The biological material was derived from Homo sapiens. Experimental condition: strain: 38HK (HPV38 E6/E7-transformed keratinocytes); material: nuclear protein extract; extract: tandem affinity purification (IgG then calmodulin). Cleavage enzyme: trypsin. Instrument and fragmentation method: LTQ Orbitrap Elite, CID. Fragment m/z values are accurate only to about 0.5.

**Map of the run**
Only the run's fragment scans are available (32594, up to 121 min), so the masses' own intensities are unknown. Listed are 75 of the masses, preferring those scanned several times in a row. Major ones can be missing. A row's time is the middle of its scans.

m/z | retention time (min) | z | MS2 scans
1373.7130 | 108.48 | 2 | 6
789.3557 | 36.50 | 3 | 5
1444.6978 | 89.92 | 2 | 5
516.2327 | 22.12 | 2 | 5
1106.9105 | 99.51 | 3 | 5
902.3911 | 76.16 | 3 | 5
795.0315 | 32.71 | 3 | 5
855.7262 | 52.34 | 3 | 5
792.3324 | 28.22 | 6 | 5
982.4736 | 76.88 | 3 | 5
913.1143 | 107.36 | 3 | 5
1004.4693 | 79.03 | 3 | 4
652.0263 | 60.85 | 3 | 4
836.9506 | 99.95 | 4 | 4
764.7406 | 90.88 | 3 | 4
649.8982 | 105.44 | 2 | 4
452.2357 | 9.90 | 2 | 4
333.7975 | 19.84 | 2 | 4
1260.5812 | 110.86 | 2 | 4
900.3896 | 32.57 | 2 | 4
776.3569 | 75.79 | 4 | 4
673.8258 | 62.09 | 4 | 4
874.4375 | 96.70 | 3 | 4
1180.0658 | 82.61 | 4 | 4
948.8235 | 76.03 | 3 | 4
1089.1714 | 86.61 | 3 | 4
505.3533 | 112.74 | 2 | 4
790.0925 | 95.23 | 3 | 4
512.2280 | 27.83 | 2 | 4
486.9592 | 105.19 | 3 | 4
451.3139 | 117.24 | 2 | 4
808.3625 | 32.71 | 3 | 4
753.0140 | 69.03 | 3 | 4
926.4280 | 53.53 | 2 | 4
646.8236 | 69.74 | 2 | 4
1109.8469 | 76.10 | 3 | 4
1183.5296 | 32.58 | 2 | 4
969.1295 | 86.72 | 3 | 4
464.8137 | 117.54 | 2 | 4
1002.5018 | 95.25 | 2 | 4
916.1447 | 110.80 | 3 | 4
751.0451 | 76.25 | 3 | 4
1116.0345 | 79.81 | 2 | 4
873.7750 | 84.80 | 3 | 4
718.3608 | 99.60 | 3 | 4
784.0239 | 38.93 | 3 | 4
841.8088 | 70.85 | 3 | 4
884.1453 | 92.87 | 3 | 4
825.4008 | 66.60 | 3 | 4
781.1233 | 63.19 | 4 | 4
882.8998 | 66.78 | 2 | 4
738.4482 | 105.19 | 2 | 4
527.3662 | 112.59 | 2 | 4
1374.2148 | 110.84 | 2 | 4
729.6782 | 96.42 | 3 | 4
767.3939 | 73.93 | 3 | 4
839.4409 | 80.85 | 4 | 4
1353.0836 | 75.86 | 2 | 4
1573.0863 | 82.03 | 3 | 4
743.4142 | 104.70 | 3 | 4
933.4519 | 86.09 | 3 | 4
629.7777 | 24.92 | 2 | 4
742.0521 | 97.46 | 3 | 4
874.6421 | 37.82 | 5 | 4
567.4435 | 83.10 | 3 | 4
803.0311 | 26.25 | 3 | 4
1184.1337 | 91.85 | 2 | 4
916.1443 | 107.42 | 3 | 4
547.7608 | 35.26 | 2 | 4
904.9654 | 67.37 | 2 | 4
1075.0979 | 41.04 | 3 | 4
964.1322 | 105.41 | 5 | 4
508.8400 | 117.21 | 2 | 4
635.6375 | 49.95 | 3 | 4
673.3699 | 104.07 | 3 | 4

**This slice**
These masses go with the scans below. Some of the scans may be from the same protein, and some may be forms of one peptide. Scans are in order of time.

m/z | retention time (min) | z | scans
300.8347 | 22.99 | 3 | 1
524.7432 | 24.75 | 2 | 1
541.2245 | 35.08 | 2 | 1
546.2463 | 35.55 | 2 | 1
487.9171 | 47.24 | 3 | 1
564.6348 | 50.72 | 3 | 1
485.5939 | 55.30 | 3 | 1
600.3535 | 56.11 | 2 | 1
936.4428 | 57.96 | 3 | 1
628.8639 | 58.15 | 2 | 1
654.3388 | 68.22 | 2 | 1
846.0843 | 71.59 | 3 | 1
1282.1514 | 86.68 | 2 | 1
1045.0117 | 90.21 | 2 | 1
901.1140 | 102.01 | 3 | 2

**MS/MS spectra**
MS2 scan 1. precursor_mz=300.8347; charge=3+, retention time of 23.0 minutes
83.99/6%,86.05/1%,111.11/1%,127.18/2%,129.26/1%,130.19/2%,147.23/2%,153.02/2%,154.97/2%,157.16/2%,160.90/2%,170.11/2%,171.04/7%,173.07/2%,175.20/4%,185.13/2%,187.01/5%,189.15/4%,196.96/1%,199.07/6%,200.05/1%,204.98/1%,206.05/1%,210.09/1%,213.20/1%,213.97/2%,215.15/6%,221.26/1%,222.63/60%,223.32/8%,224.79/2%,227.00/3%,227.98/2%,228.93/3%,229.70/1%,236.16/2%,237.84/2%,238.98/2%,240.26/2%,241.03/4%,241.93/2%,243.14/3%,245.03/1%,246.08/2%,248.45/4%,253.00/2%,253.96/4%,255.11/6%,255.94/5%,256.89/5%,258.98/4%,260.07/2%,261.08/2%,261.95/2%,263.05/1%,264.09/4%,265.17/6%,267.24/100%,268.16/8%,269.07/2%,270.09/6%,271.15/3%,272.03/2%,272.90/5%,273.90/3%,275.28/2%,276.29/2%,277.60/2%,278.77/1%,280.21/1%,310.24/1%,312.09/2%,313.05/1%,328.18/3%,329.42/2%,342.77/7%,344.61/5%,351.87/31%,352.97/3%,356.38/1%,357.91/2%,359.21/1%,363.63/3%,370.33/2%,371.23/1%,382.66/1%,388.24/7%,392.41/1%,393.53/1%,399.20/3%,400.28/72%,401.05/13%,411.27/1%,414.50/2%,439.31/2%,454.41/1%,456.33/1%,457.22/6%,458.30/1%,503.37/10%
Candidates:
  TPSNLAAAR | 85%
Protein: Protein polybromo-1 (PBRM1, Q86U86)
What each peak is:
175.20 y(1)
199.07 b(2)
351.87 y(7)^2
388.24 y(4)
400.28 y(8)^2 or b(4)

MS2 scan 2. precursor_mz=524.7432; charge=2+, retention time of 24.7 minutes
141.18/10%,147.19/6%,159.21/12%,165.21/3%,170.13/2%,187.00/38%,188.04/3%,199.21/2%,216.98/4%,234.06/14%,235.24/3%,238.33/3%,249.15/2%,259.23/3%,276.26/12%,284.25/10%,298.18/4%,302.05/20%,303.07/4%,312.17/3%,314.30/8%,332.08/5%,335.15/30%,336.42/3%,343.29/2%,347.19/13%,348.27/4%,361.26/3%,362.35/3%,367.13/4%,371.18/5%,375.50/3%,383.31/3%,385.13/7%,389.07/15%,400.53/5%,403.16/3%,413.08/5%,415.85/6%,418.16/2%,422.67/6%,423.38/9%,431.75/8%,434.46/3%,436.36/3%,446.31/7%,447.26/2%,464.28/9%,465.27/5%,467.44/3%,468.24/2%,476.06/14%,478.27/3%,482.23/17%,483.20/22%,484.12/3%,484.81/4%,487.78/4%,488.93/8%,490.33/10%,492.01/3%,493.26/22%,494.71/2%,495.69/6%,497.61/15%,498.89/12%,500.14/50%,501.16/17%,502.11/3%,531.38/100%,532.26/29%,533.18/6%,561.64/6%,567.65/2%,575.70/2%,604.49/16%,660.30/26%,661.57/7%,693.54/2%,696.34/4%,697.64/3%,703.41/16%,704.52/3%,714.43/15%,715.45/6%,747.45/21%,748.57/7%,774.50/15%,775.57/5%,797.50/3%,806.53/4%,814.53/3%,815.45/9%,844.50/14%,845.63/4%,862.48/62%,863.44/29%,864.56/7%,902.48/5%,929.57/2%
Candidates:
  GEDSEPVTSK | 99%
Protein: Protein enabled homolog (ENAH, Q8N8S7)
What each peak is:
147.19 y(1)
187.00 b(2)
234.06 y(2)
302.05 b(3)
335.15 y(3)
389.07 b(4)
500.14 b(5)-18
501.16 b(5)-18 isotope
531.38 y(5)
532.26 y(5) isotope
660.30 y(6)
696.34 b(7)-18
747.45 y(7)
748.57 y(7) isotope
815.45 b(8)
862.48 y(8)
863.44 y(8) isotope

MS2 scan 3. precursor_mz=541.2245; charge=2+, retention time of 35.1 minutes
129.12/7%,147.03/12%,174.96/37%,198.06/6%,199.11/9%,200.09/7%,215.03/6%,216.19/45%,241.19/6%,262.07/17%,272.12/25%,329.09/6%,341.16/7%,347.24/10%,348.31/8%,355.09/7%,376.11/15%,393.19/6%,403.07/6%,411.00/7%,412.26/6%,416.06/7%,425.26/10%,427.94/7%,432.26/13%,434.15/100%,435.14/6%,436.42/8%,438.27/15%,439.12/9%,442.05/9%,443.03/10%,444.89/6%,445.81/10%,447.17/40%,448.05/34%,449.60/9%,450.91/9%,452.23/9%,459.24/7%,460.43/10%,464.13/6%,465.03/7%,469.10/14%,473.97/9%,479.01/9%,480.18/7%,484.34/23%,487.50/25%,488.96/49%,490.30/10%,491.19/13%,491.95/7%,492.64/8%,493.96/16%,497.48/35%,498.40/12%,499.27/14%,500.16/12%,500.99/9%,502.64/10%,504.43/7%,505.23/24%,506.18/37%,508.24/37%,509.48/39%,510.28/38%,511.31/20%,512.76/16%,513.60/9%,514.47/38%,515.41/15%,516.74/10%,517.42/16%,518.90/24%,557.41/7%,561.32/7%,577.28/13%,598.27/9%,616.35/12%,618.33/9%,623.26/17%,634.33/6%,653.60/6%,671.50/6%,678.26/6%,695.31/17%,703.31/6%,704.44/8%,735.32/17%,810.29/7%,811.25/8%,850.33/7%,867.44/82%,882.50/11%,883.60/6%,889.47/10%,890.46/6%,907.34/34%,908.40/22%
Candidates:
  SSGDGTEWDK | 99%
Protein: Striatin-3 (STRN3, Q13033)
What each peak is:
129.12 y(1)-18
147.03 y(1) or a(2)
174.96 b(2)
262.07 y(2)
329.09 b(4)-18
505.23 b(6)
577.28 y(4)
634.33 b(7)
678.26 y(5)
735.32 y(6)
850.33 y(7)
907.34 y(8)
908.40 y(8) isotope

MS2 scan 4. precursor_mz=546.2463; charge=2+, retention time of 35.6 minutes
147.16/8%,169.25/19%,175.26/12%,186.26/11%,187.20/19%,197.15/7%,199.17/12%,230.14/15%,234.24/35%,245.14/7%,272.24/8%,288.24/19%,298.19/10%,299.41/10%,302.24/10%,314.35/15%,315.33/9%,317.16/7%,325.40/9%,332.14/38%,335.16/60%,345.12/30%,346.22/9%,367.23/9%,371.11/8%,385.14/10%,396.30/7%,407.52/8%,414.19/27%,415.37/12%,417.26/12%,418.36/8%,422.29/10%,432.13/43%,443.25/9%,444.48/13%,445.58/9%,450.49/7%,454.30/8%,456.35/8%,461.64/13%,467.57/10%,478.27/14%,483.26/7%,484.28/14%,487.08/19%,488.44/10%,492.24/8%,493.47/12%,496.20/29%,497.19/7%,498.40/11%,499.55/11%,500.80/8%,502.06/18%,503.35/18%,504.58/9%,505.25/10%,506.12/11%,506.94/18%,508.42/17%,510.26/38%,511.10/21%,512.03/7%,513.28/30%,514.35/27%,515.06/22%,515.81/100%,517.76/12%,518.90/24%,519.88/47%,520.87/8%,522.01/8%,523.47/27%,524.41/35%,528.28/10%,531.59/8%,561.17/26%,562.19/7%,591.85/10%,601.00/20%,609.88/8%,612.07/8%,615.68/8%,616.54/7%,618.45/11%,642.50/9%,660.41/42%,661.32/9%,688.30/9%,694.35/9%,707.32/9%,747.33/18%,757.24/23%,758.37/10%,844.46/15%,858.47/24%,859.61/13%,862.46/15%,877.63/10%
Compared with scan 2, this peptide measures about 43.01 Da heavier. The peaks in common include that scan's y(1), y(2), y(3), y(6), y(7) and y(8). Moved by the same mass: scan 2's b(2) to 230.14, b(3) to 345.12, b(4) to 432.13.
Candidates:
  (+43.01)-GEDSEPVTSK | 90%
Protein: Protein enabled homolog (ENAH, Q8N8S7)
What each peak is:
147.16 y(1)
230.14 b(2)
234.24 y(2)
335.16 y(3)
345.12 b(3)
414.19 b(4)-18
417.26 y(4)-17
432.13 b(4)
561.17 b(5)
562.19 b(5) isotope
660.41 y(6)
661.32 y(6) isotope
747.33 y(7)
757.24 b(7)
758.37 b(7) isotope
862.46 y(8)

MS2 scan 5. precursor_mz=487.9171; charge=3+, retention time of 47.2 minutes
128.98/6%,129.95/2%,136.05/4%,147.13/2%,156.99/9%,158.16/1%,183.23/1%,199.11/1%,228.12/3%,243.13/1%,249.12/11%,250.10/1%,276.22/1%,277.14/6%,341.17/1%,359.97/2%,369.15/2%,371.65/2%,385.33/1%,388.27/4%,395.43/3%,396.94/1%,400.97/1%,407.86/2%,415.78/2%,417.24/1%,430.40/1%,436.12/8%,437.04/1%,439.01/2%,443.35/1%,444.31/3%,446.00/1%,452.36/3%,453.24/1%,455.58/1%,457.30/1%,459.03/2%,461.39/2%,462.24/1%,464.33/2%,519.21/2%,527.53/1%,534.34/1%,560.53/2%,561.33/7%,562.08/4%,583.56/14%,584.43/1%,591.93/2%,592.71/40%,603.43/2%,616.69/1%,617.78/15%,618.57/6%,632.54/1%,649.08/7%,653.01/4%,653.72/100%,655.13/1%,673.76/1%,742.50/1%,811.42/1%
Candidates:
  RTLEESNSGPLMK | 65%
Protein: Protein phosphatase 1D (PPM1D, O15297), if the peptide is right
What each peak is:
147.13 y(1)
583.56 b(11)-18^2
592.71 b(11)^2
653.72 y(12)^2

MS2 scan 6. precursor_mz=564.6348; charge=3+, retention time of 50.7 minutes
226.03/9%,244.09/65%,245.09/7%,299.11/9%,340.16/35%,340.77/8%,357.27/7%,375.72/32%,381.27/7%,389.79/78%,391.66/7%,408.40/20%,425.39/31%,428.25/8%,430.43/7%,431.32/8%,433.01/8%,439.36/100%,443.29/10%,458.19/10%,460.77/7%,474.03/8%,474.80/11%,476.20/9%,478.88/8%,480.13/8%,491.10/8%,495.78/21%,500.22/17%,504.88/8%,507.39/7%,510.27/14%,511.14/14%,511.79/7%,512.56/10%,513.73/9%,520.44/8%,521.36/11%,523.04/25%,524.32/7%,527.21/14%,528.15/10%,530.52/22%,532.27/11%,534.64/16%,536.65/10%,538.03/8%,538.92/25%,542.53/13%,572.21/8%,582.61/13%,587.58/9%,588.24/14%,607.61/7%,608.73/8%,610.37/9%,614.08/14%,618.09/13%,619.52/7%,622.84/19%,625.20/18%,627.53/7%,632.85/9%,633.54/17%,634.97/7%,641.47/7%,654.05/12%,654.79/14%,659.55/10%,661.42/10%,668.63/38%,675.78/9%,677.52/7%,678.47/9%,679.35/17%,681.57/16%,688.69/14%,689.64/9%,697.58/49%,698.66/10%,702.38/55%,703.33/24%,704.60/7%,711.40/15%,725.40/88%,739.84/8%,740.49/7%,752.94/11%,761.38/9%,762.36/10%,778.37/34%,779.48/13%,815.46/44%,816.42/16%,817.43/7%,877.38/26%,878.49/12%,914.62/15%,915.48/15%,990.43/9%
Candidates:
  (+57.02)-IQDHQVVINC(+57.02)AIPK | 40%
  IQDH(+57.02)QVVINC(+57.02)AIPK | 15%
Localization is not certain.
Protein: Protein enabled homolog (ENAH, Q8N8S7), if the peptide is right
What each peak is (first sequence):
244.09 y(2)
299.11 b(2)
340.16 b(5)^2
357.27 y(3)
389.79 b(6)^2
408.40 y(7)^2
428.25 y(4)
439.36 b(7)^2
495.78 b(8)^2
507.39 y(9)^2
588.24 y(5)
632.85 b(10)^2
668.63 b(11)^2
679.35 b(5)
697.58 y(12)^2
702.38 y(6)
703.33 y(6) isotope
761.38 y(13)^2 or b(6)-17
778.37 b(6)
779.48 b(6) isotope
815.46 y(7)
816.42 y(7) isotope
877.38 b(7)
878.49 b(7) isotope

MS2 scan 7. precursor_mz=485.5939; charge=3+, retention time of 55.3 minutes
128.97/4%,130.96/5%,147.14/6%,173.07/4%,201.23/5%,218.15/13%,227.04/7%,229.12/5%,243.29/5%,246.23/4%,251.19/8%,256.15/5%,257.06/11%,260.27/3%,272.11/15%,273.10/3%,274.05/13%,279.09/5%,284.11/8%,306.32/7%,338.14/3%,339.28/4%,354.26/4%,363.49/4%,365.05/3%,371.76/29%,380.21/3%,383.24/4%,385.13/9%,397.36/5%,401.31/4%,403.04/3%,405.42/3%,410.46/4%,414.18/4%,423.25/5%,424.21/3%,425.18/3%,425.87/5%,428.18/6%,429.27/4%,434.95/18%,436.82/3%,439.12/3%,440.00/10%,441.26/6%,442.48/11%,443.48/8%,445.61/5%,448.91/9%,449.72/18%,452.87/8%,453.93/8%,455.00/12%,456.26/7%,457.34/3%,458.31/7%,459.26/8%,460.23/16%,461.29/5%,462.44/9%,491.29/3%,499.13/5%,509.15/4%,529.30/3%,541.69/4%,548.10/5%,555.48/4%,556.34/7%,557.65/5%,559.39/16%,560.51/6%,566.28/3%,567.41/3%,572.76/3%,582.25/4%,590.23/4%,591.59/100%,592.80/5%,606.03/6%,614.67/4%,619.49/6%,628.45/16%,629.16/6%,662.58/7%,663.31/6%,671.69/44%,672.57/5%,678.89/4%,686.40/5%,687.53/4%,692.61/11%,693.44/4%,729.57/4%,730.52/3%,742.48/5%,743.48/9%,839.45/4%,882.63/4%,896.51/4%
Candidates:
  LC(+57.02)SLHDGLVLEAK | 99%
Protein: Retinoblastoma-like protein 2 (RBL2, Q08999)
What each peak is:
147.14 y(1)
218.15 y(2)
274.05 b(2)
448.91 b(8)^2
460.23 y(4)
461.29 y(4) isotope
559.39 y(5)
560.51 y(5) isotope
591.59 y(11)^2
671.69 y(12)^2
896.51 b(8)

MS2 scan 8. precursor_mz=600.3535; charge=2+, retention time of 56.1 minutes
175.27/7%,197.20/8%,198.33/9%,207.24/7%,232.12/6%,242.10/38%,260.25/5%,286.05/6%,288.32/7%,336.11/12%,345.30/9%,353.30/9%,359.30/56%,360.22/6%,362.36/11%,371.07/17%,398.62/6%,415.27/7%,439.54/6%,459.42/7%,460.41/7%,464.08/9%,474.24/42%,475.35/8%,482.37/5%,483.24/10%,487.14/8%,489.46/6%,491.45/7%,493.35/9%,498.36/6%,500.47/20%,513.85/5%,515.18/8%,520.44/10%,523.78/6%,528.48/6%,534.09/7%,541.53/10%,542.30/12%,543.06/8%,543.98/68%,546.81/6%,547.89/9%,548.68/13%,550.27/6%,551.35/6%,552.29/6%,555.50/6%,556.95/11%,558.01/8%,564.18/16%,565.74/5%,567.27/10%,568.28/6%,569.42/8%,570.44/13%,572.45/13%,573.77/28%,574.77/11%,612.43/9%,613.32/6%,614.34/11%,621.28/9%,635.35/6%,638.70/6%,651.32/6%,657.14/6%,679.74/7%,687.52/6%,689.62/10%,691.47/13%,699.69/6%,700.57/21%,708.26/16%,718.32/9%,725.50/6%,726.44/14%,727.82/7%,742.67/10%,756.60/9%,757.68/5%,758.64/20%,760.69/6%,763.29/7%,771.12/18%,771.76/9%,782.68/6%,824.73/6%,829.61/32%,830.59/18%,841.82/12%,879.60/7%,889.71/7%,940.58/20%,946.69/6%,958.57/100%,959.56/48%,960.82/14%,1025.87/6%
Candidates:
  LKEELIDAIR | 99%
Protein: Protein enabled homolog (ENAH, Q8N8S7)
What each peak is:
175.27 y(1)
242.10 b(2)
288.32 y(2)
353.30 b(3)-18
359.30 y(3)
360.22 y(3) isotope
371.07 b(3)
474.24 y(4)
475.35 y(4) isotope
482.37 b(4)-18
483.24 b(4)-17
500.47 b(4)
543.98 y(9)^2
569.42 y(5)-18
570.44 y(5)-17
700.57 y(6)
726.44 b(6)
829.61 y(7)
830.59 y(7) isotope
940.58 y(8)-18
958.57 y(8)
959.56 y(8) isotope

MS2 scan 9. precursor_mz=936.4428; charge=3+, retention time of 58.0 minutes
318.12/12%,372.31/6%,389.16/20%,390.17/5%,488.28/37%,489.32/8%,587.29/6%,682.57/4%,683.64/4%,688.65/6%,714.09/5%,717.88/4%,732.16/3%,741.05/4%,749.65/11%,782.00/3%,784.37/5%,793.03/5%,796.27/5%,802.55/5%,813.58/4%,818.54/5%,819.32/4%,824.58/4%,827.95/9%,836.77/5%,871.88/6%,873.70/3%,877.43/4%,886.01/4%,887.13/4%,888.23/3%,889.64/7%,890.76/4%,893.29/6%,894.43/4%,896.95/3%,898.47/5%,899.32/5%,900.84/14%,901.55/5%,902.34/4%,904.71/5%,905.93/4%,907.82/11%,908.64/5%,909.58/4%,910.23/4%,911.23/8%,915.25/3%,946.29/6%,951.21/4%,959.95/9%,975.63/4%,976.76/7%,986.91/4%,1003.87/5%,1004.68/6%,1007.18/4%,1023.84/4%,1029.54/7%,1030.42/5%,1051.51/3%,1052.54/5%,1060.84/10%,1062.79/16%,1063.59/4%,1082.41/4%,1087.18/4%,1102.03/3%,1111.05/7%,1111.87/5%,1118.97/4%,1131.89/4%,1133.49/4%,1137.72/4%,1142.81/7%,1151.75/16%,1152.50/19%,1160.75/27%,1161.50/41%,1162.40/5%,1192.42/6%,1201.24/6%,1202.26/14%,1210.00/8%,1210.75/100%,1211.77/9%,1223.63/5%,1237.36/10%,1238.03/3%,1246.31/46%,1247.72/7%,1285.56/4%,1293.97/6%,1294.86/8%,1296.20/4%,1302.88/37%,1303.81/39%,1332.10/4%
Candidates:
  THSQAASLTTAEDLASSC(+57.02)SSNTVVANGK | 99%
Protein: CTTNBP2 N-terminal-like protein (CTTNBP2NL, Q9P2B4)
What each peak is:
318.12 y(3)
389.16 y(4)
390.17 y(4) isotope
488.28 y(5)
489.32 y(5) isotope
587.29 y(6)
749.65 b(15)^2
802.55 y(8)
907.82 b(18)-17^2 or b(18)-18^2
959.95 b(19)^2
1060.84 b(21)^2
1062.79 y(21)^2
1151.75 b(23)-18^2
1160.75 b(23)^2
1210.00 b(24)^2
1223.63 y(12)
1302.88 b(26)^2

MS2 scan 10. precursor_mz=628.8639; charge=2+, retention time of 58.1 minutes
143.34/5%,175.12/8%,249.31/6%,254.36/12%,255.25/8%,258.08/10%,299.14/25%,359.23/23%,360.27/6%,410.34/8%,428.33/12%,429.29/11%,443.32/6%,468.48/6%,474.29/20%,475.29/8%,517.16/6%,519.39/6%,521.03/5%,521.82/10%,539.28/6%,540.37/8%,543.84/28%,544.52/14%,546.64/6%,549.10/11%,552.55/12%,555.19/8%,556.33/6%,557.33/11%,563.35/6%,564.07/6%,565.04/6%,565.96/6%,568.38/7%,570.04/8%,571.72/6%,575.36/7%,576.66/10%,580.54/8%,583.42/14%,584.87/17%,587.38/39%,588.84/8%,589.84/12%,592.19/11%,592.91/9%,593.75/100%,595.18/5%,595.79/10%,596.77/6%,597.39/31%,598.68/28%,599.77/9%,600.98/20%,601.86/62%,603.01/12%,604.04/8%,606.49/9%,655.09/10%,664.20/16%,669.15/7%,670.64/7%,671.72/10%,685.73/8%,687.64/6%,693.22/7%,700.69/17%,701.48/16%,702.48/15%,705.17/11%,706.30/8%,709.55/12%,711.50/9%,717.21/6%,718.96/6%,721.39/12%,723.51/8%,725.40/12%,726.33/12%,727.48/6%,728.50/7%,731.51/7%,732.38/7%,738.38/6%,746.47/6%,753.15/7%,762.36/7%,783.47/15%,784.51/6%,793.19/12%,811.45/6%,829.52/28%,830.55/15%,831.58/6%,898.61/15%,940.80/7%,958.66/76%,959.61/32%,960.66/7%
Against scan 8, this peptide measures about 57.02 Da heavier. Shared peaks include that scan's y(1), y(3), y(4), y(7), y(8) and y(9)^2. Moved by the same mass: that scan's b(2) to 299.14, b(3) to 428.33, b(4) to 557.33, b(6) to 783.47.
Candidates:
  (+57.02)-LKEELIDAIR | 85%
Protein: Protein enabled homolog (ENAH, Q8N8S7)
What each peak is:
175.12 y(1)
299.14 b(2)
359.23 y(3)
360.27 y(3) isotope
410.34 b(3)-18
428.33 b(3)
474.29 y(4)
475.29 y(4) isotope
539.28 b(4)-18
540.37 b(4)-17
543.84 y(9)^2
557.33 b(4)
587.38 y(5)
783.47 b(6)
784.51 b(6) isotope
811.45 y(7)-18
829.52 y(7)
830.55 y(7) isotope
898.61 b(7)
958.66 y(8)
959.61 y(8) isotope

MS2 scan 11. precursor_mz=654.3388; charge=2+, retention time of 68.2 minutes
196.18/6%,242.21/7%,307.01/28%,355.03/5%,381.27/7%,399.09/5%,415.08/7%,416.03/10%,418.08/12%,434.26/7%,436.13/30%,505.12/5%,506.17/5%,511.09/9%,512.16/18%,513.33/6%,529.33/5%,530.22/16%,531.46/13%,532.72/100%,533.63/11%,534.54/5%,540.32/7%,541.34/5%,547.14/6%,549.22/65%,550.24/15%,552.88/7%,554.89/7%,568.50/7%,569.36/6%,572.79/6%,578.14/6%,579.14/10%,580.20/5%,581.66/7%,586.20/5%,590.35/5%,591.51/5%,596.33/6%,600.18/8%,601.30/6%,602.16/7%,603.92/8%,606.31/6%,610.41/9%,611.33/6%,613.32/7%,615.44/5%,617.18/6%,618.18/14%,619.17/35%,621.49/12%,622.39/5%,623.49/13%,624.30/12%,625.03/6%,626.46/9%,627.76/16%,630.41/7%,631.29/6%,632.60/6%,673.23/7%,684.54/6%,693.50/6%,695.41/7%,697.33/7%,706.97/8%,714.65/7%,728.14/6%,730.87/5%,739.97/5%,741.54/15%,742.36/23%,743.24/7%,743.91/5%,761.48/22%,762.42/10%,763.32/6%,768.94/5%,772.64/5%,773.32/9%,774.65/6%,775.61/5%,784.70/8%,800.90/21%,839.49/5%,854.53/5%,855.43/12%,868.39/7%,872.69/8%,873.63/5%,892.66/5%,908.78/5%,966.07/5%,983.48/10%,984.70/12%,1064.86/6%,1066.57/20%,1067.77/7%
Candidates:
  QLSSMLVLEC(+57.02)K | 99%
Protein: CTTNBP2 N-terminal-like protein (CTTNBP2NL, Q9P2B4)
What each peak is:
242.21 b(2)
307.01 y(2)
399.09 b(4)-17
416.03 b(4)
418.08 y(3)-18
436.13 y(3)
530.22 b(5)-17
547.14 b(5)
549.22 y(4)
550.24 y(4) isotope
742.36 b(7)-17
761.48 y(6)
762.42 y(6) isotope
854.53 b(8)-18
855.43 b(8)-17
983.48 b(9)-18
1066.57 y(9)

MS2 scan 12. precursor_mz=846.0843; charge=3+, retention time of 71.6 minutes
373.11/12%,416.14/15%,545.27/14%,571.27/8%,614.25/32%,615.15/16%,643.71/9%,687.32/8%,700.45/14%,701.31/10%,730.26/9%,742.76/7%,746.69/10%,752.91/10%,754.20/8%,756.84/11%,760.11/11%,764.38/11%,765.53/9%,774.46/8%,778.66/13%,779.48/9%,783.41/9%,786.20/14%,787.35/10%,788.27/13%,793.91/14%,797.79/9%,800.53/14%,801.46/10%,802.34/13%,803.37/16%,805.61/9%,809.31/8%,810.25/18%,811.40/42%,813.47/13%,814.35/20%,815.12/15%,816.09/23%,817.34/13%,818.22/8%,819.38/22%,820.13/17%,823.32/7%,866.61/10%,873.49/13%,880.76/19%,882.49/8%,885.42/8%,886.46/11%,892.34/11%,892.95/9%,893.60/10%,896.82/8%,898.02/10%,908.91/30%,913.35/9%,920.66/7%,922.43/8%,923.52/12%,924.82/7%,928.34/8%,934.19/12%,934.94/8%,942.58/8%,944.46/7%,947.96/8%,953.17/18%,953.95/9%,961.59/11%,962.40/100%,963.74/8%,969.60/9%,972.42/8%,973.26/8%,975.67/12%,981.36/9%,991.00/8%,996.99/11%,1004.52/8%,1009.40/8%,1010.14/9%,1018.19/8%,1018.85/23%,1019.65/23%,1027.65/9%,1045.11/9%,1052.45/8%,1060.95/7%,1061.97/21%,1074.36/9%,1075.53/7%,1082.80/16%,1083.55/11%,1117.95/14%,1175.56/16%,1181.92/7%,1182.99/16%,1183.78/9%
Candidates:
  (+43.01)-QNSQLPAQVQNGPSQEELEIQR | 85%
Protein: Protein enabled homolog (ENAH, Q8N8S7)
What each peak is:
373.11 b(3)
416.14 y(3)
545.27 y(4)
614.25 b(5)
615.15 b(5) isotope
700.45 y(12)^2
764.38 y(13)^2 or b(7)-18
882.49 a(8)
913.35 y(16)^2
962.40 y(17)^2
1009.40 b(9)
1060.95 b(19)^2
1082.80 y(19)^2
1182.99 y(21)^2

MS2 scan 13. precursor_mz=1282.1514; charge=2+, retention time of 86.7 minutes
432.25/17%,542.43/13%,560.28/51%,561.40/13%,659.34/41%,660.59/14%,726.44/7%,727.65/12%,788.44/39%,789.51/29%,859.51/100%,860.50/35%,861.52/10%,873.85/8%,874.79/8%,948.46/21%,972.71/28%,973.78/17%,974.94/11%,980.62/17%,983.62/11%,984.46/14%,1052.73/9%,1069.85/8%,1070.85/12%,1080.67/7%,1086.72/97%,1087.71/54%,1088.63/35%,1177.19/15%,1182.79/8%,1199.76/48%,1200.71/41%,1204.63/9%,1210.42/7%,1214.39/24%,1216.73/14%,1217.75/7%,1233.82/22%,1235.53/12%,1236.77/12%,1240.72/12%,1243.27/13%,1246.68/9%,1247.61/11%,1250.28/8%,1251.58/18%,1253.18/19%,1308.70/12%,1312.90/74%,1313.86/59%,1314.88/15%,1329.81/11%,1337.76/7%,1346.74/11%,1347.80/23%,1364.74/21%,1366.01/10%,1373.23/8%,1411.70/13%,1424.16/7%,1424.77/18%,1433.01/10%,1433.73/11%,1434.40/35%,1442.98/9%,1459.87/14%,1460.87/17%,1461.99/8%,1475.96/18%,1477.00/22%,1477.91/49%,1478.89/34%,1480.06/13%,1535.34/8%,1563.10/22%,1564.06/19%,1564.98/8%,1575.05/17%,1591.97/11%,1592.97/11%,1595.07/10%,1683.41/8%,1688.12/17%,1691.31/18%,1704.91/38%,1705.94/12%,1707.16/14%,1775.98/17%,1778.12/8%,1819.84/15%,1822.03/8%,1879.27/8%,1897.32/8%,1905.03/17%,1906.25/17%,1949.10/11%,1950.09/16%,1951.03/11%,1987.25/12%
Candidates:
  SNSQVVEEQSYLLNIAEVQAVSR | 99%
Protein: E3 ubiquitin-protein ligase TRIM32 (TRIM32, Q13049)
What each peak is:
432.25 y(4)
542.43 y(5)-18
560.28 y(5)
561.40 y(5) isotope
659.34 y(6)
726.44 b(7)-18
788.44 y(7)
859.51 y(8)
860.50 y(8) isotope
972.71 y(9)
973.78 y(9) isotope
983.62 b(9)-18
984.46 b(9)-17
1069.85 y(10)-17
1086.72 y(10)
1087.71 y(10) isotope
1182.79 y(11)-17
1199.76 y(11)
1200.71 y(11) isotope
1251.58 b(11)
1312.90 y(12)
1313.86 y(12) isotope
1346.74 b(12)-18
1347.80 b(12)-17
1364.74 b(12)
1459.87 b(13)-18
1460.87 b(13)-17
1461.99 b(13)-17 isotope
1475.96 y(13)
1477.91 b(13)
1478.89 b(13) isotope
1563.10 y(14)
1564.06 y(14) isotope
1591.97 b(14)
1592.97 b(14) isotope
1704.91 b(15)
1705.94 b(15) isotope
1775.98 b(16)
1819.84 y(16)
1905.03 b(17)
1949.10 y(17)
1950.09 y(17) isotope

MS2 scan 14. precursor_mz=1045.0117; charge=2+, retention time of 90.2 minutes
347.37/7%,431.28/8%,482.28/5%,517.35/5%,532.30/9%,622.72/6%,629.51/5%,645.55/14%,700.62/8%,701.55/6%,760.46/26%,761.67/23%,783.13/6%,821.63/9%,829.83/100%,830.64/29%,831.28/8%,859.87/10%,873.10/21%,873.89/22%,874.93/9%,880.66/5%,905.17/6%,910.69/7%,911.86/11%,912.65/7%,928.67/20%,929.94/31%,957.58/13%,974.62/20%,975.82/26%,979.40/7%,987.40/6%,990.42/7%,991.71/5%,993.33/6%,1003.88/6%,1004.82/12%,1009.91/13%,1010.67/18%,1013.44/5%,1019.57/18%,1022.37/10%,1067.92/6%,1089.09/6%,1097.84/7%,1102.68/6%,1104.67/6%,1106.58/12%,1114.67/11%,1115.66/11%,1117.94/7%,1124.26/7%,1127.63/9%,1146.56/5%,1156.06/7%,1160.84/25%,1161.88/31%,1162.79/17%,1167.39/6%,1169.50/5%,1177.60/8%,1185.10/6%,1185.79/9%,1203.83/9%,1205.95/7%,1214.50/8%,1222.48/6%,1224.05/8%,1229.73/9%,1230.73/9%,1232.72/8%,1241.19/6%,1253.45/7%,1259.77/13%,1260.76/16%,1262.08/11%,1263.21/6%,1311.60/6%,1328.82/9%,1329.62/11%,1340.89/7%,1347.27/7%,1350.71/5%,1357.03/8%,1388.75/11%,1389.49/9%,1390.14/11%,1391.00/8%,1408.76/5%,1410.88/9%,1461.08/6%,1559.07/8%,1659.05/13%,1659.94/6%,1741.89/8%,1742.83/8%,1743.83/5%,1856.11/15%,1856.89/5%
Candidates:
  DDLSPTAEVWDVDQGLISK selected as M+1 | 99%
Protein: Striatin-3 (STRN3, Q13033)
What each peak is:
347.37 y(3)
431.28 b(4)
517.35 y(5)
629.51 b(6)
645.55 y(6)
700.62 b(7)
760.46 y(7)
829.83 y(15)^2
873.10 y(16)^2
910.69 b(9)-18
928.67 b(9)
929.94 y(17)^2
957.58 y(9)-17
974.62 y(9)
987.40 y(18)^2
1114.67 b(10)
1160.84 y(10)
1229.73 b(11)
1230.73 b(11) isotope
1259.77 y(11)
1328.82 b(12)
1388.75 y(12)
1741.89 b(16)
1742.83 b(16) isotope

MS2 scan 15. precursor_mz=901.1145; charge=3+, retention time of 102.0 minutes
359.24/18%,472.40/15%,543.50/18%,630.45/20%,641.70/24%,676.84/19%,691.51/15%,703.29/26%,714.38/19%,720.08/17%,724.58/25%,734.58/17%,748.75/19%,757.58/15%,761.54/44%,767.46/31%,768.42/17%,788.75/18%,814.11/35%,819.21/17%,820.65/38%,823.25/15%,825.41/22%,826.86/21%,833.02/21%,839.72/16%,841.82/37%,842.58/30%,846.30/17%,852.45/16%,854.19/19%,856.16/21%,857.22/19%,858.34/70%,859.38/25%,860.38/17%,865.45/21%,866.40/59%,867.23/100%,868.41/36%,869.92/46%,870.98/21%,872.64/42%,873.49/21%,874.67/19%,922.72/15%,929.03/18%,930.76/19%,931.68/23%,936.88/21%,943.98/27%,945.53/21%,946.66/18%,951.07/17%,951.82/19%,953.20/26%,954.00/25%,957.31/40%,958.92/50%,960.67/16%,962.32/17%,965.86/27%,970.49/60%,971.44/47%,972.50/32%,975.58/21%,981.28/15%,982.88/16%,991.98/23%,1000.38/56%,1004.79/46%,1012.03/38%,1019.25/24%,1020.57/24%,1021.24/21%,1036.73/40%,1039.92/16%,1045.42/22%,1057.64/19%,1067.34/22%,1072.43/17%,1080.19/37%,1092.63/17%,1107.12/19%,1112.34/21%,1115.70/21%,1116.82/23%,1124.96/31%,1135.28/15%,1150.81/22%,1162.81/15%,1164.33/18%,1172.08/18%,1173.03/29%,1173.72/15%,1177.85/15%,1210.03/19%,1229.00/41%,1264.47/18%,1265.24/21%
Candidates:
  TDTGRGN(+0.98)GPLPLGGSGLMEEMSALLAR | 85%
Protein: Protein enabled homolog (ENAH, Q8N8S7)
What each peak is:
359.24 y(3)
472.40 y(4)
543.50 y(5)
630.45 y(6)
691.51 b(15)^2
703.29 b(7)
720.08 b(16)^2
761.54 y(7) or y(15)^2
841.82 b(18)^2
866.40 y(17)^2
970.49 b(10)
971.44 b(10) isotope
1000.38 y(20)^2
1036.73 b(21)^2
1057.64 y(21)^2
1080.19 b(22)^2
1115.70 b(23)^2
1164.33 y(23)^2
1172.08 b(24)^2
1229.00 b(25)^2

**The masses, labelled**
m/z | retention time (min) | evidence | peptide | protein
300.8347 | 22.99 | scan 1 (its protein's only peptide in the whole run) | TPSNLAAAR | PBRM1 (rests on one peptide)
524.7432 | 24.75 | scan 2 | GEDSEPVTSK | ENAH
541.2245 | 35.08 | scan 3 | SSGDGTEWDK | STRN3
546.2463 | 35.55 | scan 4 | (+43.01)-GEDSEPVTSK | ENAH
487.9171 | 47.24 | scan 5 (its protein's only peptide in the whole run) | RTLEESNSGPLMK (uncertain) | PPM1D, if the peptide is right (rests on one peptide)
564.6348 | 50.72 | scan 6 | (+57.02)-IQDHQVVINC(+57.02)AIPK (only a guess) | ENAH, if the peptide is right
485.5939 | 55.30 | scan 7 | LC(+57.02)SLHDGLVLEAK | RBL2
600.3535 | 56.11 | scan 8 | LKEELIDAIR | ENAH
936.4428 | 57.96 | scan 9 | THSQAASLTTAEDLASSC(+57.02)SSNTVVANGK | CTTNBP2NL
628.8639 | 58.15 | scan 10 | (+57.02)-LKEELIDAIR | ENAH
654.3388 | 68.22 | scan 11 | QLSSMLVLEC(+57.02)K | CTTNBP2NL
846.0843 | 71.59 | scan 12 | (+43.01)-QNSQLPAQVQNGPSQEELEIQR | ENAH
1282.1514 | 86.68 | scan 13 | SNSQVVEEQSYLLNIAEVQAVSR | TRIM32
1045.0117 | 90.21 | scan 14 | DDLSPTAEVWDVDQGLISK selected as M+1 | STRN3
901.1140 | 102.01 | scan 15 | TDTGRGN(+0.98)GPLPLGGSGLMEEMSALLAR | ENAH

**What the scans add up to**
- Scans 2, 4, 8, 10, 12 and 15: 4 peptides of Protein enabled homolog (ENAH, Q8N8S7). These scans cover residues 123-144, 428-454, 474-483 and 573-582 of its 591 residues. Scan 6 may belong here too.
- Scans 3 and 14: 2 peptides of Striatin-3 (STRN3, Q13033). These scans cover residues 322-350 of its 797 residues.
- Scans 9 and 11: 2 peptides of CTTNBP2 N-terminal-like protein (CTTNBP2NL, Q9P2B4). These scans cover residues 177-187 and 602-629 of its 639 residues.